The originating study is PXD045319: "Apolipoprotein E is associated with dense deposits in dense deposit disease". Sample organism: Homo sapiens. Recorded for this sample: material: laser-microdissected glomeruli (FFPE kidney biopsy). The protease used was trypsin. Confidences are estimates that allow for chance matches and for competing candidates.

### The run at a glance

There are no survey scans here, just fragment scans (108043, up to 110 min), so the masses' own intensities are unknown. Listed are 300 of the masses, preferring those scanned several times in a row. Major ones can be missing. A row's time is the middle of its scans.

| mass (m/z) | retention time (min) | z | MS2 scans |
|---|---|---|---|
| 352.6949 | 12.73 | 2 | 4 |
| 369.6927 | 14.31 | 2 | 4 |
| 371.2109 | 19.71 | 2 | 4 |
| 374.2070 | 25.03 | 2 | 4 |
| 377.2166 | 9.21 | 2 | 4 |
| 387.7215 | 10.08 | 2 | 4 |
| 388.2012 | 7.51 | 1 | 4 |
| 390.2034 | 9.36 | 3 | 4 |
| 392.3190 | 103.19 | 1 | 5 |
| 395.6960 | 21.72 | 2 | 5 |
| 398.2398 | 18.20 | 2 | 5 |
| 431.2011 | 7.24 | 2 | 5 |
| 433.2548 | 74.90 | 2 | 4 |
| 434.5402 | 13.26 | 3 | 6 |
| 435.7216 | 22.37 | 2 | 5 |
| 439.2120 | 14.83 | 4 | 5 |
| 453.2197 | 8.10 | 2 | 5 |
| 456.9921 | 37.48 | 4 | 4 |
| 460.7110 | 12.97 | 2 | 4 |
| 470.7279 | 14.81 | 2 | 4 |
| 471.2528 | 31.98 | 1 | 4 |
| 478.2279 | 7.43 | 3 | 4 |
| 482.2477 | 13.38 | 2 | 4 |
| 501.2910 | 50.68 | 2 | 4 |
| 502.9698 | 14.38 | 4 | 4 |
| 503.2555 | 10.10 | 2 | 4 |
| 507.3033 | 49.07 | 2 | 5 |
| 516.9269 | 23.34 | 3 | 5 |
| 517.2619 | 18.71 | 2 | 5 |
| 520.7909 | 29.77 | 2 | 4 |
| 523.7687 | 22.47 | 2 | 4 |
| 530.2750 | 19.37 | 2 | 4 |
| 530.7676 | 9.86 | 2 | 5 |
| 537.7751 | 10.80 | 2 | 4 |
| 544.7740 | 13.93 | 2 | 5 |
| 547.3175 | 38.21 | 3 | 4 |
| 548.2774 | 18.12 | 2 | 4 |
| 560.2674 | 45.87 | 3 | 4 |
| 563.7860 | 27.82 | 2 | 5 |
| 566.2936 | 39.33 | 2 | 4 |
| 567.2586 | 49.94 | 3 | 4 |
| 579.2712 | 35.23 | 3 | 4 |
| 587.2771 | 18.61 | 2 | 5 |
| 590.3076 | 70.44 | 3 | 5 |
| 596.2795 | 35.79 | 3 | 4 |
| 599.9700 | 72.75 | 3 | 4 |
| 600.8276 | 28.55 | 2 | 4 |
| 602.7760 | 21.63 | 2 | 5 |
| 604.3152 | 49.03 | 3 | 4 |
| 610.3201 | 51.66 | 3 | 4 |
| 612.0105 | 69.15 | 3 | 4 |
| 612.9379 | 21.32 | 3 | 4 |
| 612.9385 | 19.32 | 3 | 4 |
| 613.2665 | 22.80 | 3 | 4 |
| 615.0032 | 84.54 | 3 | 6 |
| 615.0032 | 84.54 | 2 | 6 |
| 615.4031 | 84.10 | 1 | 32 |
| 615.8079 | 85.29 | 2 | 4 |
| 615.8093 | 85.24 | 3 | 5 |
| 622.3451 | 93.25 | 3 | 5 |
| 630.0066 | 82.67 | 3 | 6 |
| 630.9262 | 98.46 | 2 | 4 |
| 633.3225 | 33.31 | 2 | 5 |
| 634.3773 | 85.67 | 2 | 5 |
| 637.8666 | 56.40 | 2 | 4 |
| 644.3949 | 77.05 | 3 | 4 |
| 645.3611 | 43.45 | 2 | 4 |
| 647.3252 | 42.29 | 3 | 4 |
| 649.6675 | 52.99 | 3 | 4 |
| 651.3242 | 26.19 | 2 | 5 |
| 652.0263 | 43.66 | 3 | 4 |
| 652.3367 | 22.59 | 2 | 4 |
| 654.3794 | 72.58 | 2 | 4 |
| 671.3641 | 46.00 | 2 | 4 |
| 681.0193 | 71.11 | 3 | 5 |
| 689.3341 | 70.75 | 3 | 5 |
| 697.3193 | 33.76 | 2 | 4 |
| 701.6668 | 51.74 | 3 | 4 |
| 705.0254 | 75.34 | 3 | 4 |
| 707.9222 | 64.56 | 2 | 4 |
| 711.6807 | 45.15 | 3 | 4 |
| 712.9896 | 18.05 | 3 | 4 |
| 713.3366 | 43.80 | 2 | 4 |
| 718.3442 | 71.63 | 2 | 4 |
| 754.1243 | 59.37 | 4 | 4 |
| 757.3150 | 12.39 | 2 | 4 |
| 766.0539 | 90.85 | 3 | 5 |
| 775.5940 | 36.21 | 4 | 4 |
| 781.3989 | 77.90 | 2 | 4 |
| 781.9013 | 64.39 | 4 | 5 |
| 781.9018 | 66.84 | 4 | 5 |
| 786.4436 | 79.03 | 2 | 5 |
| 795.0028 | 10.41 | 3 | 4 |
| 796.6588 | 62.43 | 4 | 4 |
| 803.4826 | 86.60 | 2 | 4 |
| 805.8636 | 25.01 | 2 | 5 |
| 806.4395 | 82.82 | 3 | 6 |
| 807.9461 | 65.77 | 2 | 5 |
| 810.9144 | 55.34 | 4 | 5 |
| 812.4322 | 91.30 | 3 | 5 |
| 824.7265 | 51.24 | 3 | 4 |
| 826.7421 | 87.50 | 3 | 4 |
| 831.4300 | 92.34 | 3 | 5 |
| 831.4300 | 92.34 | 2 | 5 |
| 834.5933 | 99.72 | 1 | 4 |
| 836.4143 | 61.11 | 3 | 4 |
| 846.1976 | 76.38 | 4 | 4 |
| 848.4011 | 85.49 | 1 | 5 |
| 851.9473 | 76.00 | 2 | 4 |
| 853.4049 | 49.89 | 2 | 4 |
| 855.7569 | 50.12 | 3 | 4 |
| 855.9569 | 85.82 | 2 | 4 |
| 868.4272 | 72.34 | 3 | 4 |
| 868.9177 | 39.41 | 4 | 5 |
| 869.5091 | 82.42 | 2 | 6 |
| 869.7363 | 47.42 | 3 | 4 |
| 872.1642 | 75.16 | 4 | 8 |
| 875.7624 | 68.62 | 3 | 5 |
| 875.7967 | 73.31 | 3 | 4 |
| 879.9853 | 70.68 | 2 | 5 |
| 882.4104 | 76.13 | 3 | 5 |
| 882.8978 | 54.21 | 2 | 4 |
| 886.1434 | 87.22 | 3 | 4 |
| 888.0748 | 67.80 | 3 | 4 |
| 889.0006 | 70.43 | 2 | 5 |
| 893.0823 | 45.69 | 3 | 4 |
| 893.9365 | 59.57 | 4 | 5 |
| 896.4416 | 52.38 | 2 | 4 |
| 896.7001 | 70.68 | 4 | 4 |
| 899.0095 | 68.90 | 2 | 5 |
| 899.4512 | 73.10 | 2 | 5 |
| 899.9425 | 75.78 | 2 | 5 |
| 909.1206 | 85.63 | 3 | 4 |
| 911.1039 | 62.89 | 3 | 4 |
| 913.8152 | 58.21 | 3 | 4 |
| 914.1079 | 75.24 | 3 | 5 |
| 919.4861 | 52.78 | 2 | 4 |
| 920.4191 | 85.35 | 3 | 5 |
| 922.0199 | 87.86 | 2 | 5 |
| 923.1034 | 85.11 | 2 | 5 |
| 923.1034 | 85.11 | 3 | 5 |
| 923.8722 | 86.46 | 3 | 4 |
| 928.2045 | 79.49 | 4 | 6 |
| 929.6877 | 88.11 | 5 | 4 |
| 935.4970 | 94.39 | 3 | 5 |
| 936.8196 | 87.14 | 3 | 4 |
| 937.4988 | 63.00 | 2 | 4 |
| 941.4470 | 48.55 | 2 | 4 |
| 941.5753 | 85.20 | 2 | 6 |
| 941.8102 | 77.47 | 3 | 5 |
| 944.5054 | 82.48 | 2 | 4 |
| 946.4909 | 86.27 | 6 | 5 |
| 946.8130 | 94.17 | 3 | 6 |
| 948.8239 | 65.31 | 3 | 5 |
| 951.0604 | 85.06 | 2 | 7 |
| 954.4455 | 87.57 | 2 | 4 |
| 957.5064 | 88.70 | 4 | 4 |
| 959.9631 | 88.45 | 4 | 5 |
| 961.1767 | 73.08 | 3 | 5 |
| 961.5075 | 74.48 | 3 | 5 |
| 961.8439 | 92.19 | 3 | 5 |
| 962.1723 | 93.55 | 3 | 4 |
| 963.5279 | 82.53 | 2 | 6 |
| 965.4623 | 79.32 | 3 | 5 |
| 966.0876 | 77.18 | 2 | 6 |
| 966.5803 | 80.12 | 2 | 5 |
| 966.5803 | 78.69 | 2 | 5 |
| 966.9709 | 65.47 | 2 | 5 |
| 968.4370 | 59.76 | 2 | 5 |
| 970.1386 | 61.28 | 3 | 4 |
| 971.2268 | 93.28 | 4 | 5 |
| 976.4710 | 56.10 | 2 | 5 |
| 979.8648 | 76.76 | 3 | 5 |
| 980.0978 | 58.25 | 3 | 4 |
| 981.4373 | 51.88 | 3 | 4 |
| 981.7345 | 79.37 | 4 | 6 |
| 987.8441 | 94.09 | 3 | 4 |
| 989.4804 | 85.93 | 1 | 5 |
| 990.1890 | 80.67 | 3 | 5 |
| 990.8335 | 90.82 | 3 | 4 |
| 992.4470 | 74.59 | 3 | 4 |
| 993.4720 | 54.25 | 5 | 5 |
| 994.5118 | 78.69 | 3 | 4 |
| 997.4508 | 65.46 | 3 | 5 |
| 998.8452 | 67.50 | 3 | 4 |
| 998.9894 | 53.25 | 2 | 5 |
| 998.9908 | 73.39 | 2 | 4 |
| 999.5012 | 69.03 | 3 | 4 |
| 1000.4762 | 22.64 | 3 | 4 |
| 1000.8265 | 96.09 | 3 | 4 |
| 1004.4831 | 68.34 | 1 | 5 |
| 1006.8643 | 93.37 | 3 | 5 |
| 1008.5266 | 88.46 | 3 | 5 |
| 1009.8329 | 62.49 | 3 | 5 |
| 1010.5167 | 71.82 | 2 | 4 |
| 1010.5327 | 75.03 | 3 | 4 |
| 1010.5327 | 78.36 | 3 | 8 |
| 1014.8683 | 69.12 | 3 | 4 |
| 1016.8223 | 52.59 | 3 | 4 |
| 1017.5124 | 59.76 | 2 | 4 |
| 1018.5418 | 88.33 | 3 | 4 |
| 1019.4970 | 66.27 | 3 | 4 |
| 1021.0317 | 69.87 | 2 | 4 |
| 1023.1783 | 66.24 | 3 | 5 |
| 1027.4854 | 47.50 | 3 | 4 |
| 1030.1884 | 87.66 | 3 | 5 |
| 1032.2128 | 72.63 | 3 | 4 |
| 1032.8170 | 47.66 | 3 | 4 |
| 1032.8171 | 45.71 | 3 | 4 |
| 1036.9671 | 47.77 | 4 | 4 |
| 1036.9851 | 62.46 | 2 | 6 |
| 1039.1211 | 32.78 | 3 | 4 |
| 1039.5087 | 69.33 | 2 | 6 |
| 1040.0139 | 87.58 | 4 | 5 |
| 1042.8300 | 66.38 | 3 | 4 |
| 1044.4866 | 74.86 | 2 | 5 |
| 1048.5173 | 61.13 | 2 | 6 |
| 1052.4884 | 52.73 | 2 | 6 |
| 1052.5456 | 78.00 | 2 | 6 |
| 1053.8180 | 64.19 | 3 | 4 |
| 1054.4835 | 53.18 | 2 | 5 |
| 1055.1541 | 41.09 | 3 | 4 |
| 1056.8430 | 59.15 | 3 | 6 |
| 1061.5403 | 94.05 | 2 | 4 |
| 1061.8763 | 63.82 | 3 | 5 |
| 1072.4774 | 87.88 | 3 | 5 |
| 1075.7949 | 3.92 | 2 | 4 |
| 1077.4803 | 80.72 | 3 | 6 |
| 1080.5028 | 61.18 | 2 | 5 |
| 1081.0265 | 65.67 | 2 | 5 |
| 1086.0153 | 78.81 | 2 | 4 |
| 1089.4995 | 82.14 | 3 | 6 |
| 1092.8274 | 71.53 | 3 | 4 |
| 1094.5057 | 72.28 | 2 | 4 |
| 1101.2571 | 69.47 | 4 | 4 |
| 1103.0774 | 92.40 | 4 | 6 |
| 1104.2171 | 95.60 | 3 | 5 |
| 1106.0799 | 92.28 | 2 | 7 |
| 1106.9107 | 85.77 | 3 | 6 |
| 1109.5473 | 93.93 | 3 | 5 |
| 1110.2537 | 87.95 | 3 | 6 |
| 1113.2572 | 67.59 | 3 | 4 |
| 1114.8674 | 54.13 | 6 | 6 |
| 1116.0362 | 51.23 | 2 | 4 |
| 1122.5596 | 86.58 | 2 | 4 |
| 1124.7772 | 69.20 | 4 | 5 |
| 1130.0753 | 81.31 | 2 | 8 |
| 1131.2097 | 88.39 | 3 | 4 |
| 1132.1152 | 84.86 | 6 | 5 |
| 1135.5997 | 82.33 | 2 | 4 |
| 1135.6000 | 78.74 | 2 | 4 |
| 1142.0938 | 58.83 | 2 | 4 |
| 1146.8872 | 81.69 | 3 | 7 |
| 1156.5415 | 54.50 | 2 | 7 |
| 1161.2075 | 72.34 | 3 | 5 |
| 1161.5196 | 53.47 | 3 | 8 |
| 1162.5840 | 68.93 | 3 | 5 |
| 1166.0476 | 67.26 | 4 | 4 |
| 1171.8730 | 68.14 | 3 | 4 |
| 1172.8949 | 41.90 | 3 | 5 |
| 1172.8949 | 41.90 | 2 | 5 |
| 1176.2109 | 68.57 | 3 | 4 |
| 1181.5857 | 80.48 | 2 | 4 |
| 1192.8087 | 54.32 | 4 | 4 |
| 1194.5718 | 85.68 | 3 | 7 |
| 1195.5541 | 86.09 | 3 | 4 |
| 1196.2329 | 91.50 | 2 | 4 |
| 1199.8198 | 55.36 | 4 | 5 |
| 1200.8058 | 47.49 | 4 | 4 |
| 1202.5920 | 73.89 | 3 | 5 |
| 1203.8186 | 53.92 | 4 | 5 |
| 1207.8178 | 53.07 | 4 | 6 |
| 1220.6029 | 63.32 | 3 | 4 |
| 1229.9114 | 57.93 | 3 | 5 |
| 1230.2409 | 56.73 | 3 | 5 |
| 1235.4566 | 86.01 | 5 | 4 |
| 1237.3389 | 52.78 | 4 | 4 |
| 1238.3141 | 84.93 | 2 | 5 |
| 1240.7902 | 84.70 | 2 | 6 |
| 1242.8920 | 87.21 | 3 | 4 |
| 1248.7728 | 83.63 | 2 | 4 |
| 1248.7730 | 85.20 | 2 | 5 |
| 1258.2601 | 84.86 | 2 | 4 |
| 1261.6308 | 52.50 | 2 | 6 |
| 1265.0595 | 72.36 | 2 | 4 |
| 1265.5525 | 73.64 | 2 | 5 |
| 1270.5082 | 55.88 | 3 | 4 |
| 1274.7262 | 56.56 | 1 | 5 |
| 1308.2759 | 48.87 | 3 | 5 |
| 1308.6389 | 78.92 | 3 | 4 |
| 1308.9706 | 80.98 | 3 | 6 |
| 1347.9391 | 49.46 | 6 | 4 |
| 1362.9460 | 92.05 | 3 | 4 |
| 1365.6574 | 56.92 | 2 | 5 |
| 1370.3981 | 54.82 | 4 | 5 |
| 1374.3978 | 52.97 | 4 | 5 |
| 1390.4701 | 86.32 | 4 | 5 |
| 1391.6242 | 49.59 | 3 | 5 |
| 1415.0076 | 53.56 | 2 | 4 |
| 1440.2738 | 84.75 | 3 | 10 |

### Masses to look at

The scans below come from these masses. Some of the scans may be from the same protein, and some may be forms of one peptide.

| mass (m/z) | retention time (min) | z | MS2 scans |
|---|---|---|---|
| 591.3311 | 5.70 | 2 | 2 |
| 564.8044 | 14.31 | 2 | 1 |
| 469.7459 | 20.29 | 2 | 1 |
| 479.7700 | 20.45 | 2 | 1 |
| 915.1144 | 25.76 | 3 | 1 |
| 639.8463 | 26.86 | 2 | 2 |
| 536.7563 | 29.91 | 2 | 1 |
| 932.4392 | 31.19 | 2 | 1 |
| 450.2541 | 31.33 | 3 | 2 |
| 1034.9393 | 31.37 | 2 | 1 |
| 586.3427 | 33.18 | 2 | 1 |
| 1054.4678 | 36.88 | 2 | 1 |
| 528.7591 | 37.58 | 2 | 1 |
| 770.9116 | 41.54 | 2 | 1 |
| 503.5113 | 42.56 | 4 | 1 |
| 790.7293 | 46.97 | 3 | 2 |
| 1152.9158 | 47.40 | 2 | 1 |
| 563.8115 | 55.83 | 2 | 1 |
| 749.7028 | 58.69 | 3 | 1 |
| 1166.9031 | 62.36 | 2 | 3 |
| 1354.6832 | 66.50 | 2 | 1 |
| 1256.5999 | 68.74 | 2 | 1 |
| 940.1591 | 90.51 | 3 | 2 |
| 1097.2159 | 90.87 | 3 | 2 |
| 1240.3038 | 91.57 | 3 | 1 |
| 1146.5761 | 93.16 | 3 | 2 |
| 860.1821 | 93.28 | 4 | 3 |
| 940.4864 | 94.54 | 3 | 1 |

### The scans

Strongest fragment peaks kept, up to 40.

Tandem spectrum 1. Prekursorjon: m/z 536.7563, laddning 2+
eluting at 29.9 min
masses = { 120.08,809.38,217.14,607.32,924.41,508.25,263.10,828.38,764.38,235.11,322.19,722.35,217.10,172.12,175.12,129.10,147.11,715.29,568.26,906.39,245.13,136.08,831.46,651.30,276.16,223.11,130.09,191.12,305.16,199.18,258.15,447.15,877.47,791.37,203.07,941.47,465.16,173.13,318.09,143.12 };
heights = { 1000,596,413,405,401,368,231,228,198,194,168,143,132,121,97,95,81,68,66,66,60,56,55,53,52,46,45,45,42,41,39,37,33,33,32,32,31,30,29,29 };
Suggested sequence: MILM(+15.99)YEEK
Certainty: 99%
Fragment annotation:
147.11: y1
276.16: y2
568.26: y4
715.29: y5
828.38: y6
941.47: y7
245.13: b2
129.10: y1-H2O
130.09: y1-NH3
258.15: y2-H2O
651.30: y5-CH4SO
764.38: y6-CH4SO
877.47: y7-CH4SO
217.14: a2
136.08: imm. Y
Likely co-fragmented peptide: FDSDVGEFR, 2+, precursor 536.24. Ions: y1 175.12, b2 263.10, y2 322.19, b4 465.16, y4 508.25, y5 607.32, y6 722.35, y7 809.38, y8 924.41

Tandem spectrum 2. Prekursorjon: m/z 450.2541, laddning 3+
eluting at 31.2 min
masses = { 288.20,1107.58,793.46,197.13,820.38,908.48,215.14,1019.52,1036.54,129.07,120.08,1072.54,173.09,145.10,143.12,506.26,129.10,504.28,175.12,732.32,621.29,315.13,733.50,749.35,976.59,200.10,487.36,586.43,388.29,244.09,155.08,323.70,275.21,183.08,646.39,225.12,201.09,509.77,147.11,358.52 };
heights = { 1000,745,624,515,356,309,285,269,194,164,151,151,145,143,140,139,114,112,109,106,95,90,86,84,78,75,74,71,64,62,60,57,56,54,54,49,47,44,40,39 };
Suggested sequence: unidentified

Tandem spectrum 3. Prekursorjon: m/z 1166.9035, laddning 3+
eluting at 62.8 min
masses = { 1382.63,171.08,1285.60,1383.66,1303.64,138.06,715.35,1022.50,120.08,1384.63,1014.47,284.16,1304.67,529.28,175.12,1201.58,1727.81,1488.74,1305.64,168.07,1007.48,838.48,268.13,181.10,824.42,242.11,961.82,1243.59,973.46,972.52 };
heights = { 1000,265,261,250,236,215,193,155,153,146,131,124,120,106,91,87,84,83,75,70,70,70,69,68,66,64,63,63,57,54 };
Suggested sequence: APELPSGSGPEPLAPSPVSPTFPPSSPSDWPQER via the M+1 peak
Certainty: 60%
Fragment annotation:
175.12: y1
529.28: y4
715.35: y5
1014.47: y8
1285.60: y11
1382.63: y12
1727.81: y15
1303.64: b14
284.16: int SPV
120.08: imm. F

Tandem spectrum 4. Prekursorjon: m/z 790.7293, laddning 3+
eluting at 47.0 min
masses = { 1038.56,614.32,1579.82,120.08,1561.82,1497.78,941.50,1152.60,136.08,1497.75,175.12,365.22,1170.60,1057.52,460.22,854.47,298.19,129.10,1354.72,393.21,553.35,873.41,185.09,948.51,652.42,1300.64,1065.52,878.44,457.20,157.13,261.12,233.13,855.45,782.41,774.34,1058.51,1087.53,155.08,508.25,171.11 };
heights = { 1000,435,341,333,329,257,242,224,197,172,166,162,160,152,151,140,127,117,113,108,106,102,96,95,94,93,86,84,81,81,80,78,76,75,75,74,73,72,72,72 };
Suggested sequence: unidentified

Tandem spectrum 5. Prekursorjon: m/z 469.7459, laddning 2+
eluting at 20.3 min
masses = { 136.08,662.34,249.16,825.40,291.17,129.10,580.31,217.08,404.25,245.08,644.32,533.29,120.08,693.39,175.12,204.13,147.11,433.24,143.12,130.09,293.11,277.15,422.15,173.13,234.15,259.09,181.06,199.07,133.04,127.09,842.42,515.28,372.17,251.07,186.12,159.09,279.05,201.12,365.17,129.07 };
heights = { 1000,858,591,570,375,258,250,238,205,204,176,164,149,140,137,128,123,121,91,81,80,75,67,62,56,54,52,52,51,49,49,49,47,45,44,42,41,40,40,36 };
Suggested sequence: LYEQ(+0.98)LSGK
Certainty: 99%
Fragment annotation:
147.11: y1
204.13: y2
291.17: y3
404.25: y4
533.29: y5
662.34: y6
825.40: y7
277.15: b2
129.10: y1-H2O
130.09: y1-NH3
186.12: y2-H2O
515.28: y5-H2O
644.32: y6-H2O
249.16: a2
173.13: int LS-CO
201.12: int LS
259.09: int EQ(+0.98)
293.11: int YE
372.17: int EQ(+0.98)L
422.15: int YEQ(+0.98)
136.08: imm. Y

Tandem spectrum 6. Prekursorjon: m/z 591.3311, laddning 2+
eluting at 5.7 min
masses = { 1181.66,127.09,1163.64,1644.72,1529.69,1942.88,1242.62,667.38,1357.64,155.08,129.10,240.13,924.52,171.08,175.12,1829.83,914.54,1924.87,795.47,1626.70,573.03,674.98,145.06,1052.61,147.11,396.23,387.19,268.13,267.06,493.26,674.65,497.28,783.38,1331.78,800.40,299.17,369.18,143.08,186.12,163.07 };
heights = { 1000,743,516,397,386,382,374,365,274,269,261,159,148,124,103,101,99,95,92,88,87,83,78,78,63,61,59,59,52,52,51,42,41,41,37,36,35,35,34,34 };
Suggested sequence: EKEKPTGPPAK
Certainty: 90%
Fragment annotation:
147.11: y1
667.38: y7
795.47: y8
924.52: y9
1052.61: y10
387.19: b3
129.10: y1-H2O
240.13: b2-H2O
369.18: b3-H2O

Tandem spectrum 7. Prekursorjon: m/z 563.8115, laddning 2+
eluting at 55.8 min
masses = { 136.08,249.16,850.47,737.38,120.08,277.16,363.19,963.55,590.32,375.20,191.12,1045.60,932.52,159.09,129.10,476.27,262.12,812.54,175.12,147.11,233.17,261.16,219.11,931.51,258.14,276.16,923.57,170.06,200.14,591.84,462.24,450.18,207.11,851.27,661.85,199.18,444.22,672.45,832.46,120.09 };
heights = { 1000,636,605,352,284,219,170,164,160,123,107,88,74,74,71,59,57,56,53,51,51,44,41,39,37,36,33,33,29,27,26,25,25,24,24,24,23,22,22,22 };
Suggested sequence: YLLFNLSEK
Certainty: 99%
Fragment annotation:
147.11: y1
276.16: y2
363.19: y3
476.27: y4
590.32: y5
737.38: y6
850.47: y7
963.55: y8
277.16: b2
129.10: y1-H2O
258.14: y2-H2O
832.46: y7-H2O
249.16: a2
233.17: int LF-CO
261.16: int LF
262.12: int FN
375.20: int LFN
462.24: int FNLS
120.08: imm. F
136.08: imm. Y

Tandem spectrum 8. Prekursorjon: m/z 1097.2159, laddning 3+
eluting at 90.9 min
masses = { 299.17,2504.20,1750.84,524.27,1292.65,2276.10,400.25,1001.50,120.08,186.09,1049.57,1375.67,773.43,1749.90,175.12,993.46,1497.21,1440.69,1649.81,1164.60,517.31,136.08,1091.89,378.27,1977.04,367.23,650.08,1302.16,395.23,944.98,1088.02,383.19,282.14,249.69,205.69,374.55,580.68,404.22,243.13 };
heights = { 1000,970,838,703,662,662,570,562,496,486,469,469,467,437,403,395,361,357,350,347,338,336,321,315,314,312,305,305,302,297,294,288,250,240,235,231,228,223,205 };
Suggested sequence: QGLLEFVDITATNHTN(+0.98)EIQDYLQQLTGAR
Certainty: 85%
Fragment annotation:
175.12: y1
404.22: y4
517.31: y5
773.43: y7
1049.57: y9
1164.60: y10
1292.65: y11
1649.81: y14
1750.84: y15
1001.50: y17 2+
186.09: b2
299.17: b3
282.14: b3-NH3
395.23: b4-NH3
524.27: b5-NH3
243.13: int LE
120.08: imm. F
136.08: imm. Y

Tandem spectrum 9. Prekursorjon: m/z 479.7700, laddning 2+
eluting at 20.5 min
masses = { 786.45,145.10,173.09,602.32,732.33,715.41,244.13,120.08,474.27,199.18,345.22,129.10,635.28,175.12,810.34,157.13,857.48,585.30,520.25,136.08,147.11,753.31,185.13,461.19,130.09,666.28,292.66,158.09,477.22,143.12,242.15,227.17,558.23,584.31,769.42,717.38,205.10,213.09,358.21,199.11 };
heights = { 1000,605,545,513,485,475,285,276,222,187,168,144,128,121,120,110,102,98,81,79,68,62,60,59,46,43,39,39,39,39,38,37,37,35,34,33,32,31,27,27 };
Suggested sequence: TAALQEGLR
Certainty: 99%
Fragment annotation:
175.12: y1
345.22: y3
474.27: y4
602.32: y5
715.41: y6
358.21: y6 2+
786.45: y7
857.48: y8
173.09: b2
244.13: b3
158.09: y1-NH3
584.31: y5-H2O
585.30: y5-NH3
292.66: y5-H2O 2+
769.42: y7-NH3
145.10: a2
157.13: int AL-CO
185.13: int AL
242.15: int LQ

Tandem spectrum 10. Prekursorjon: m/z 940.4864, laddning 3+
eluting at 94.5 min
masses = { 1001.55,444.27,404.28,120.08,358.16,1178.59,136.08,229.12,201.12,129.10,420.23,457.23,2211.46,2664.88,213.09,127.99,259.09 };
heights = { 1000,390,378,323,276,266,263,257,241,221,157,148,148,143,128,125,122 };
Suggested sequence: N(+0.98)LEVLNFFNNQIEELPTQISSLQK
Certainty: 60%
Fragment annotation:
1001.55: y9
229.12: b2
358.16: b3
457.23: b4
129.10: y1-H2O
201.12: a2
259.09: int EE
120.08: imm. F

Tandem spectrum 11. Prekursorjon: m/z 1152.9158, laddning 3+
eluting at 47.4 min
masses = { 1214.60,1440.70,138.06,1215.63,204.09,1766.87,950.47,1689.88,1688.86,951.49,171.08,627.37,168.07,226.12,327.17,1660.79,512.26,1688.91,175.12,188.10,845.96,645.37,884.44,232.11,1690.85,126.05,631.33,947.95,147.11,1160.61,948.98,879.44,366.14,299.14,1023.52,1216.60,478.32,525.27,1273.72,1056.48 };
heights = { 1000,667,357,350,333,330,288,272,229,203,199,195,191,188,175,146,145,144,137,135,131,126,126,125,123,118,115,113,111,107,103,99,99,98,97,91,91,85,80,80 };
Suggested sequence: GISHHVTFAPLLSDNVPQTPEPPTQESQSNVK via the M+2 peak
Certainty: 90%
Fragment annotation:
147.11: y1
1214.60: y11
1440.70: y13
1766.87: y16
631.33: b6
879.44: b8
950.47: b9
1160.61: b11
1273.72: b12
1688.86: b16
1690.85: y31-NH3 2+
948.98: b18-NH3 2+
226.12: int PQ
327.17: int PQT
1689.88: b16 M+1

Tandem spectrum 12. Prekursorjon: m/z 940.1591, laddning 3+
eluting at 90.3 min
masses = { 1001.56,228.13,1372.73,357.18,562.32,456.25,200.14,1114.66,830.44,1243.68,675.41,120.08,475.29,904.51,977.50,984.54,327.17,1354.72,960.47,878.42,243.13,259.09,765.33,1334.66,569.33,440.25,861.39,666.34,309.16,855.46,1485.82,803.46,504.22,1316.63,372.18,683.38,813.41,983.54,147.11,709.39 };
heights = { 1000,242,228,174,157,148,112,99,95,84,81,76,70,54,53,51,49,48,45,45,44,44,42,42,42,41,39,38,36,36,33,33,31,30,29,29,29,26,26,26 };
Suggested sequence: NLEVLNFFNNQIEELPTQISSLQK
Certainty: 99%
Fragment annotation:
147.11: y1
475.29: y4
562.32: y5
675.41: y6
803.46: y7
904.51: y8
1001.56: y9
1114.66: y10
1243.68: y11
1372.73: y12
1485.82: y13
228.13: b2
357.18: b3
456.25: b4
569.33: b5
683.38: b6
830.44: b7
984.54: y9-NH3
1354.72: y12-H2O
855.46: y15-H2O 2+
666.34: b6-NH3
813.41: b7-NH3
960.47: b8-NH3
1316.63: b11-NH3
200.14: a2
243.13: int LE
259.09: int EE
309.16: int PTQ-H2O
327.17: int PTQ
372.18: int IEE
440.25: int LPTQ
504.22: int FNNQ
120.08: imm. F

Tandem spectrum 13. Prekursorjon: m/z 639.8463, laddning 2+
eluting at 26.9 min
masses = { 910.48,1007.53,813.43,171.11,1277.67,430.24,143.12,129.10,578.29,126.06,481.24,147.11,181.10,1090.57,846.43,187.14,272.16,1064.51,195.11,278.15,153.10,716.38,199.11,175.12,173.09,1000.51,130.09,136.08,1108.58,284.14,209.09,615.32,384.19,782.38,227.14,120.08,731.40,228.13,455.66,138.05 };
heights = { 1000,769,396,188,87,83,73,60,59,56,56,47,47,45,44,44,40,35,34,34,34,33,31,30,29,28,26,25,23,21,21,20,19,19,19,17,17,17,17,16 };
Suggested sequence: VATPPPSAQPWK
Certainty: 99%
Fragment annotation:
147.11: y1
430.24: y3
716.38: y6
813.43: y7
910.48: y8
1007.53: y9
1108.58: y10
171.11: b2
272.16: b3
129.10: y1-H2O
130.09: y1-NH3
1090.57: y10-H2O
153.10: b2-H2O
143.12: a2
173.09: int AT
181.10: int TP-H2O
195.11: int PP
199.11: int TP
284.14: int PW
384.19: int PSAQ
481.24: int PPSAQ
578.29: int PPPSAQ

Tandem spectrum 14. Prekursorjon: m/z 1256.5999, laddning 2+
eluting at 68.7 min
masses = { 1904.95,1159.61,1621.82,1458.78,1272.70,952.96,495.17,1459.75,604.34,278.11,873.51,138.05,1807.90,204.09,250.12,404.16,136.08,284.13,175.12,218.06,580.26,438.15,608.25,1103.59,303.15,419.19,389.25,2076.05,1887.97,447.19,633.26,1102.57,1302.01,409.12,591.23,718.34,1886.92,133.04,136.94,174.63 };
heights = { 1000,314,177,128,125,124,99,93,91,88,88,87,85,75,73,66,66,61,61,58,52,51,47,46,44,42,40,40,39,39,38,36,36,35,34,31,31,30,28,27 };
Suggested sequence: NYC(+57.02)GLPGEYWLGNDK(+27.99)ISQLTR
Certainty: 90%
Fragment annotation:
175.12: y1
389.25: y3
604.34: y5
873.51: y7
1159.61: y10
1272.70: y11
1458.78: y12
1621.82: y13
1807.90: y15
1904.95: y16
278.11: b2
438.15: b3
495.17: b4
608.25: b5
1886.92: y16-H2O
591.23: b5-NH3
250.12: a2
218.06: int C(+57.02)G
284.13: int PGE
447.19: int PGEY
633.26: int PGEYW
133.04: imm. C(cam)
136.08: imm. Y

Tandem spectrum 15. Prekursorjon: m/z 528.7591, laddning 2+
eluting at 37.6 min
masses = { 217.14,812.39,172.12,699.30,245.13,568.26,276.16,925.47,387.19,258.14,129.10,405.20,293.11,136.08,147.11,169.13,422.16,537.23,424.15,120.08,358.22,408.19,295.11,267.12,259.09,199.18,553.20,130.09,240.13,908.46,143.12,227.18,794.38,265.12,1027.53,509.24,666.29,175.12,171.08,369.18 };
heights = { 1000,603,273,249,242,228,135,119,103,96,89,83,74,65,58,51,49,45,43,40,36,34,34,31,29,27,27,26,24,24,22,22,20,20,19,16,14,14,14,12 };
Compared with scan 1, the neutral mass is about 15.99 Da lighter. Recurring here: that scan's b2, y1, y2 and y4. Shifted by that mass: scan 1's y5 to 699.30, y6 to 812.39, y7 to 925.47.
Suggested sequence: MILMYEEK
Certainty: 99%
Fragment annotation:
147.11: y1
276.16: y2
405.20: y3
568.26: y4
699.30: y5
812.39: y6
925.47: y7
245.13: b2
358.22: b3
129.10: y1-H2O
130.09: y1-NH3
258.14: y2-H2O
387.19: y3-H2O
794.38: y6-H2O
217.14: a2
199.18: int IL-CO
227.18: int IL
259.09: int EE
265.12: int YE-CO
267.12: int MY-CO
293.11: int YE
295.11: int MY
408.19: int LMY
422.16: int YEE
424.15: int MYE
537.23: int LMYE
553.20: int MYEE
136.08: imm. Y

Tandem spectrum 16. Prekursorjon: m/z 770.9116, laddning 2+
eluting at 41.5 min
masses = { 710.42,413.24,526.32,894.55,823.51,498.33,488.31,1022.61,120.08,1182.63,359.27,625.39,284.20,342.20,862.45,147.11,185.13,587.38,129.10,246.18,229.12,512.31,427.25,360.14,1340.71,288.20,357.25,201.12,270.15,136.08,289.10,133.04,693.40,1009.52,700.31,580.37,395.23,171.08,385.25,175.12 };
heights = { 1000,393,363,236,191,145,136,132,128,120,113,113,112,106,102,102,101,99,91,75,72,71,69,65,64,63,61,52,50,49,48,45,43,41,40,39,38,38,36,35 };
Suggested sequence: VTSAC(+57.02)QALPPVELR
Certainty: 99%
Fragment annotation:
175.12: y1
288.20: y2
710.42: y6
823.51: y7
894.55: y8
1022.61: y9
1182.63: y10
1340.71: y12
201.12: b2
693.40: y6-NH3
270.15: b3-H2O
700.31: b7-H2O
185.13: int AL
229.12: int VE
289.10: int C(+57.02)Q
342.20: int VEL
360.14: int AC(+57.02)Q
133.04: imm. C(cam)

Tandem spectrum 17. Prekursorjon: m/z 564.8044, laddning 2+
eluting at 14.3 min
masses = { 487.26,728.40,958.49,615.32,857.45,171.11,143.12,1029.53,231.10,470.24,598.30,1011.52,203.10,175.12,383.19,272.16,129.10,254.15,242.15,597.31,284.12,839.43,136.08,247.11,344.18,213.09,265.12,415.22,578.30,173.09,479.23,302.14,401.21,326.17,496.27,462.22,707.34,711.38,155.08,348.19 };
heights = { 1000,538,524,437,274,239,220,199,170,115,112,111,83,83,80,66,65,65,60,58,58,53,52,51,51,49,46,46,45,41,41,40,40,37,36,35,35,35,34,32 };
Suggested sequence: VATELQPSQR
Certainty: 99%
Fragment annotation:
175.12: y1
487.26: y4
615.32: y5
728.40: y6
857.45: y7
958.49: y8
1029.53: y9
171.11: b2
272.16: b3
401.21: b4
470.24: y4-NH3
597.31: y5-H2O
598.30: y5-NH3
711.38: y6-NH3
1011.52: y9-H2O
254.15: b3-H2O
383.19: b4-H2O
496.27: b5-H2O
143.12: a2
155.08: int AT-H2O
173.09: int AT
203.10: int TE-CO
213.09: int TE-H2O
231.10: int TE
242.15: int LQ
284.12: int ATE-H2O
302.14: int ATE
326.17: int TEL-H2O
344.18: int TEL
415.22: int ATEL
Likely co-fragmented peptide: EYQEVMNSK, 2+, precursor 564.26. Ions: y3 348.19, y4 479.23, y5 578.30, y6 707.34

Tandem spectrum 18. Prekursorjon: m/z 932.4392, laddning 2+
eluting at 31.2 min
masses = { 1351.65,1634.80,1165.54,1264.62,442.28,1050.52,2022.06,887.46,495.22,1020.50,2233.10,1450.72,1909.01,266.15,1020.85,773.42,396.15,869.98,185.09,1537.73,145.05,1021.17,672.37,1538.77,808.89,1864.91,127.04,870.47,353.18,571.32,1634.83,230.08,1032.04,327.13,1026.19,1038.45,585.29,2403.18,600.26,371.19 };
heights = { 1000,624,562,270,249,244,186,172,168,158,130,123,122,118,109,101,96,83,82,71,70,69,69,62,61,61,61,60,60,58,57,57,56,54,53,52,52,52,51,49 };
Suggested sequence: NDPSVSVDYNTTEPAVR
Certainty: 99%
Fragment annotation:
442.28: y4
571.32: y5
672.37: y6
773.42: y7
887.46: y8
1050.52: y9
1165.54: y10
1264.62: y11
1351.65: y12
1450.72: y13
1537.73: y14
1634.80: y15
230.08: b2
327.13: b3
600.26: b6
808.89: y15-H2O 2+
396.15: b4-H2O
495.22: b5-H2O
185.09: int PS
371.19: int PSVS
585.29: int PSVSVD

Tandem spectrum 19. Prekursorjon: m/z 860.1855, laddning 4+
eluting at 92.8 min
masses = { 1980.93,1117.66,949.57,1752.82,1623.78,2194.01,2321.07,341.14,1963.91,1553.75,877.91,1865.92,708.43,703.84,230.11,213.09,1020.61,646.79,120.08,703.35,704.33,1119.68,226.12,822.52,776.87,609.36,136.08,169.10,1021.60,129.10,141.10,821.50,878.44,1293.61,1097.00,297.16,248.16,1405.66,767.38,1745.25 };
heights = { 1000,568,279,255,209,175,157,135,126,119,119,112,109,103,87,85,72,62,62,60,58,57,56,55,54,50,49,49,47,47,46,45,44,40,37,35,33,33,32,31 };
Suggested sequence: KPGSPWENVC(+57.02)HLFAELDPDQPAGAIVTFITK
Certainty: 98%
Fragment annotation:
248.16: y2
609.36: y5
708.43: y6
821.50: y7
949.57: y9
1020.61: y10
1117.66: y11
646.79: b11 2+
1405.66: b12
703.35: b12 2+
776.87: b13 2+
1623.78: b14
1752.82: b15
1865.92: b16
1980.93: b17
1097.00: b19 2+
2321.07: b20
129.10: y1-H2O
1963.91: b17-NH3
141.10: int PA-CO
169.10: int PA
213.09: int DP
226.12: int QP
297.16: int QPA
341.14: int PDQ
120.08: imm. F

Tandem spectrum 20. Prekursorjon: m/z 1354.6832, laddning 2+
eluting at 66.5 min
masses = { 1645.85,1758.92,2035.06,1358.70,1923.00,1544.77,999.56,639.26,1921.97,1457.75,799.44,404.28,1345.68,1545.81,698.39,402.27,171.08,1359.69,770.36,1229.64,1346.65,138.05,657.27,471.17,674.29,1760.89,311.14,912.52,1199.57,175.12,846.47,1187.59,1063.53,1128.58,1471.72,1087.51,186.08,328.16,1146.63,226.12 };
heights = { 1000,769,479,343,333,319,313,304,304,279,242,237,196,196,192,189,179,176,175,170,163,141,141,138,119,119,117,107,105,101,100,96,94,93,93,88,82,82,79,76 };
Suggested sequence: QGAAC(+57.02)SVLYLTSVETESLTGPQAVAR
Certainty: 99%
Fragment annotation:
175.12: y1
698.39: y7
799.44: y8
912.52: y9
999.56: y10
1229.64: y12
1358.70: y13
1457.75: y14
1544.77: y15
1645.85: y16
1758.92: y17
1921.97: y18
2035.06: y19
328.16: b4
674.29: b7
1063.53: b10
311.14: b4-NH3
471.17: b5-NH3
657.27: b7-NH3
770.36: b8-NH3
1345.68: parent-H2O 2+
226.12: int PQ

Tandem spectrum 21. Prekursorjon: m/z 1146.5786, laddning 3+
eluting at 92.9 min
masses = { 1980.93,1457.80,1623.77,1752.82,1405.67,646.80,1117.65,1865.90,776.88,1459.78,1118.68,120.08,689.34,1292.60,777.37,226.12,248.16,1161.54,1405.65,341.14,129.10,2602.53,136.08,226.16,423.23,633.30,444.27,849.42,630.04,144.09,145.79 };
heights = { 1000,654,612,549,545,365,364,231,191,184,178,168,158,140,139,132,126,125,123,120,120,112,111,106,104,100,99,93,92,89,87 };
The same neutral mass as scan 19, in a different charge state and at about the same time. Recurring here: that scan's b12, b13 2+, b14, b15, b16, b17, y2 and y11.
Suggested sequence: KPGSPWENVC(+57.02)HLFAELDPDQPAGAIVTFITK
Certainty: 90%
Fragment annotation:
248.16: y2
1117.65: y11
1457.80: y14
226.16: b2
1292.60: b11
646.80: b11 2+
1405.67: b12
776.88: b13 2+
1623.77: b14
1752.82: b15
1865.90: b16
1980.93: b17
129.10: y1-H2O
226.12: int QP
341.14: int PDQ
120.08: imm. F

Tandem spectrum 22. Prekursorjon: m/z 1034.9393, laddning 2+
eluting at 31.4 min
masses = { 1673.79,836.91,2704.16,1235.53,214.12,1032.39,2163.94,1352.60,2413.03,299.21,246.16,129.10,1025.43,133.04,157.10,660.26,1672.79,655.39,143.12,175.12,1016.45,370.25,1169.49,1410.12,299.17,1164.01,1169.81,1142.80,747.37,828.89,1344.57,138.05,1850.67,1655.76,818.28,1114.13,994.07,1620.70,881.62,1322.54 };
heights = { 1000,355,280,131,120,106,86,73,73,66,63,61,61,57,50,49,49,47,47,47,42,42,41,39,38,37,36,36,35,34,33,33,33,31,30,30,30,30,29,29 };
Suggested sequence: GDRSEDFGVN(+0.98)EDLADSDAR
Certainty: 40%
Fragment annotation:
175.12: y1
246.16: y2
747.37: y7
660.26: b6

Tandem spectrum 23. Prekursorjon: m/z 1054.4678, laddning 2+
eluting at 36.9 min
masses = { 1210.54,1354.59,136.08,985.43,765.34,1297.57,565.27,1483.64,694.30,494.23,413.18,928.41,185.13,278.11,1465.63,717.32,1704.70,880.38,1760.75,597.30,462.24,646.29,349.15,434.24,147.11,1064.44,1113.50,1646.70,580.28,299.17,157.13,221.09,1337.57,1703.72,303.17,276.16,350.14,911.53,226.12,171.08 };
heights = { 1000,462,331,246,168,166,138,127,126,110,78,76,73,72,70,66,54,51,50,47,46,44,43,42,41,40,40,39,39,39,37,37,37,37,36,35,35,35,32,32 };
Suggested sequence: LAYGGYEGSPQGYAEASMEK
Certainty: 99%
Fragment annotation:
147.11: y1
276.16: y2
494.23: y4
565.27: y5
694.30: y6
765.34: y7
928.41: y8
985.43: y9
1113.50: y10
1210.54: y11
1297.57: y12
1354.59: y13
1483.64: y14
1646.70: y15
1703.72: y16
1760.75: y17
185.13: b2
462.24: b5
1337.57: y13-NH3
1465.63: y14-H2O
880.38: b9-H2O
157.13: a2
434.24: a5
221.09: int YG
226.12: int PQ
278.11: int YGG
349.15: int QGY
350.14: int GYE
646.29: int PQGYAE
136.08: imm. Y

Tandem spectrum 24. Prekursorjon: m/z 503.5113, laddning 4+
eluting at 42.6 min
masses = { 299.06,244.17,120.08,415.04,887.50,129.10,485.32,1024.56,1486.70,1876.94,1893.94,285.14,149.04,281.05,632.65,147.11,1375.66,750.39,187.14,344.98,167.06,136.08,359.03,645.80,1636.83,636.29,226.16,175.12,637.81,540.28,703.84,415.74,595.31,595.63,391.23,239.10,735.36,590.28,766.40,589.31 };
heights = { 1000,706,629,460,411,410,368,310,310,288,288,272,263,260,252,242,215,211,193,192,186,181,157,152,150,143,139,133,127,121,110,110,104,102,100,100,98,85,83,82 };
Suggested sequence: VQFHTC(+57.02)TIHGPQLTFPK
Certainty: 99%
Fragment annotation:
147.11: y1
244.17: y2
391.23: y3
415.74: y7 2+
887.50: y8
1024.56: y9
750.39: y13 2+
1636.83: y14
595.31: y15 3+
703.84: b12 2+
129.10: y1-H2O
226.16: y2-H2O
1893.94: y16-H2O
120.08: imm. F

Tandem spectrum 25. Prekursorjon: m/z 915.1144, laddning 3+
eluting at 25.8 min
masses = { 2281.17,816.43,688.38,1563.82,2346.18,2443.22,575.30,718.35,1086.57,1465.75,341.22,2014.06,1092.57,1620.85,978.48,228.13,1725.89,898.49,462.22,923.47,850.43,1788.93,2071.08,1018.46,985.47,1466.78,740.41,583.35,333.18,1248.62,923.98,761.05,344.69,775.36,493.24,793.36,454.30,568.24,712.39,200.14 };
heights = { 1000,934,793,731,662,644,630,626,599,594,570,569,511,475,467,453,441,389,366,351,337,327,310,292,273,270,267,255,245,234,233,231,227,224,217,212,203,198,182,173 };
Suggested sequence: EGGPLLYEN(+0.98)ITFVYNSEQLNGTQR
Certainty: 15%
Other contenders: EGGPLLYENITFVYN(+0.98)SEQLNGTQR (prob. 15%); EGGPLLYENITFVYNSEQLNGTQR via the M+1 peak (prob. 5%)
The 1 Da shift has two readings: isotope or deamidation.
Fragment annotation (first sequence):
688.38: y6
344.69: y6 2+
816.43: y7

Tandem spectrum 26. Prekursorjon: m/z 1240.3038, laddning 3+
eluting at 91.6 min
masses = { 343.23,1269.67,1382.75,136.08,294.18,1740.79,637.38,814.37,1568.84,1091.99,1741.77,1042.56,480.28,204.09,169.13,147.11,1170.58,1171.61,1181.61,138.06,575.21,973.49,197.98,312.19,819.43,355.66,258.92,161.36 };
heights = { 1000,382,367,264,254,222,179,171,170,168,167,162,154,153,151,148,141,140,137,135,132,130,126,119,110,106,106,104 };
Suggested sequence: YTLNDTGLLGDDVEYAPLTVSVIVQDEGVDAIPVK
Certainty: 90%
Fragment annotation:
147.11: y1
343.23: y3
1042.56: y10
1170.58: y11
1269.67: y12
1382.75: y13
1568.84: y15
1171.61: y22 2+
1740.79: b16
973.49: b9-H2O
136.08: imm. Y

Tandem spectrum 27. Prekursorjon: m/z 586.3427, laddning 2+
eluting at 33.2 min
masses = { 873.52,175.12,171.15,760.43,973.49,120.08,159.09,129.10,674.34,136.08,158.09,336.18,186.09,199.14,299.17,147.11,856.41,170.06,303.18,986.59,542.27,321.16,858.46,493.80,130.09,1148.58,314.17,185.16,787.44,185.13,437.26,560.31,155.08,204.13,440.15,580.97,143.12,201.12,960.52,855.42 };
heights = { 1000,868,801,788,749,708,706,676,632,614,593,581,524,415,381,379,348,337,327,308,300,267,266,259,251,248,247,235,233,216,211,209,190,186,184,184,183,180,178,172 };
Suggested sequence: unidentified

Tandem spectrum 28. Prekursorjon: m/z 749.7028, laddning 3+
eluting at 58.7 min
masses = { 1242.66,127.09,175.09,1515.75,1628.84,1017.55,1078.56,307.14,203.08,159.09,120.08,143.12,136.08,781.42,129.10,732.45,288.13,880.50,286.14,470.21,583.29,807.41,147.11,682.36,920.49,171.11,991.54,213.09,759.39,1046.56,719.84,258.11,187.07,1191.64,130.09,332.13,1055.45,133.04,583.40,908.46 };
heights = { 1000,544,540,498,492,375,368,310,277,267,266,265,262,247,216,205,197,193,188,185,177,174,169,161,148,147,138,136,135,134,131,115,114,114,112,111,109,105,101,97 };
Suggested sequence: AMETWLSADPQHVVVLYC(+57.02)K
Certainty: 99%
Fragment annotation:
147.11: y1
307.14: y2
470.21: y3
583.29: y4
682.36: y5
781.42: y6
880.50: y7
1017.55: y8
1242.66: y10
1628.84: y14
203.08: b2
332.13: b3
129.10: y1-H2O
130.09: y1-NH3
175.09: a2
187.07: int AD
213.09: int DP
288.13: int TW
133.04: imm. C(cam)
136.08: imm. Y
159.09: imm. W

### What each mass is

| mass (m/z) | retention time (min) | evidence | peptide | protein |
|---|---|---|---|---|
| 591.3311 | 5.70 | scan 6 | EKEKPTGPPAK | AIF1 |
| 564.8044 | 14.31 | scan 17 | VATELQPSQR | TNS2 |
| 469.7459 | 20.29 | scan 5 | LYEQ(+0.98)LSGK | PEBP1 |
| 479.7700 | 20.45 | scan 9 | TAALQEGLR | FTCD |
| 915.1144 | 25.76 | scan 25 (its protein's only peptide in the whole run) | EGGPLLYEN(+0.98)ITFVYNSEQLNGTQR (only a guess) | P3H2, if the peptide is right (rests on one peptide) |
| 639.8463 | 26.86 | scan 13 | VATPPPSAQPWK | TNS2 |
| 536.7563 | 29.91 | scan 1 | MILM(+15.99)YEEK | AIF1 |
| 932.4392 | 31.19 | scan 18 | NDPSVSVDYNTTEPAVR | TNS2 |
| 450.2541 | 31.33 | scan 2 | unknown | - |
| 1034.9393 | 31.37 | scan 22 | GDRSEDFGVN(+0.98)EDLADSDAR (only a guess) | ANXA1, if the peptide is right |
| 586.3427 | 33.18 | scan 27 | unknown | - |
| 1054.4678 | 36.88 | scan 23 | LAYGGYEGSPQGYAEASMEK | TNS2 |
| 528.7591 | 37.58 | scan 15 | MILMYEEK | AIF1 |
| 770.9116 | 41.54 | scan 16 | VTSAC(+57.02)QALPPVELR | TNS2 |
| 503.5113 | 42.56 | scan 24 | VQFHTC(+57.02)TIHGPQLTFPK | TNS2 |
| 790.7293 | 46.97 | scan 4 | unknown | - |
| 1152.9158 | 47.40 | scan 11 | GISHHVTFAPLLSDNVPQTPEPPTQESQSNVK via the M+2 peak | TNS2 |
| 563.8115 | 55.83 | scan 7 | YLLFNLSEK | TNS2 |
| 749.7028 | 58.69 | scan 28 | AMETWLSADPQHVVVLYC(+57.02)K | TNS2 |
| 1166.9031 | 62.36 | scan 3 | APELPSGSGPEPLAPSPVSPTFPPSSPSDWPQER via the M+1 peak (uncertain) | TNS2, if the peptide is right |
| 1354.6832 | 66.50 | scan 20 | QGAAC(+57.02)SVLYLTSVETESLTGPQAVAR | TNS2 |
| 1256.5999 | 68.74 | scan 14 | NYC(+57.02)GLPGEYWLGNDK(+27.99)ISQLTR | FGB |
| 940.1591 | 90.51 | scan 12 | NLEVLNFFNNQIEELPTQISSLQK | RSU1 |
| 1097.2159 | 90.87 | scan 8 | QGLLEFVDITATNHTN(+0.98)EIQDYLQQLTGAR | GLRX |
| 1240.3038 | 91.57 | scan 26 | YTLNDTGLLGDDVEYAPLTVSVIVQDEGVDAIPVK | PLXNB2 |
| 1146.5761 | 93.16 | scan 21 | KPGSPWENVC(+57.02)HLFAELDPDQPAGAIVTFITK | TNS2 |
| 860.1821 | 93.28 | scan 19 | KPGSPWENVC(+57.02)HLFAELDPDQPAGAIVTFITK | TNS2 |
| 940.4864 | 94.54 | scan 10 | N(+0.98)LEVLNFFNNQIEELPTQISSLQK (uncertain) | RSU1, if the peptide is right |

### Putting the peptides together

- Scans 1, 6 and 15: 2 peptides of Allograft inflammatory factor 1 (AIF1, P55008). These scans cover residues 120-127 and 130-140 of its 147 residues.
- Scans 7, 11, 13, 16, 17, 18, 19, 20, 21, 23, 24 and 28: 11 peptides of Tensin-2 (TNS2, Q63HR2). These scans cover residues 75-88, 173-181, 214-232, 272-281, 384-400, 436-452, 621-640, 1100-1131, 1180-1191, 1272-1297 and 1372-1402 of its 1409 residues. Scan 3 may belong here too.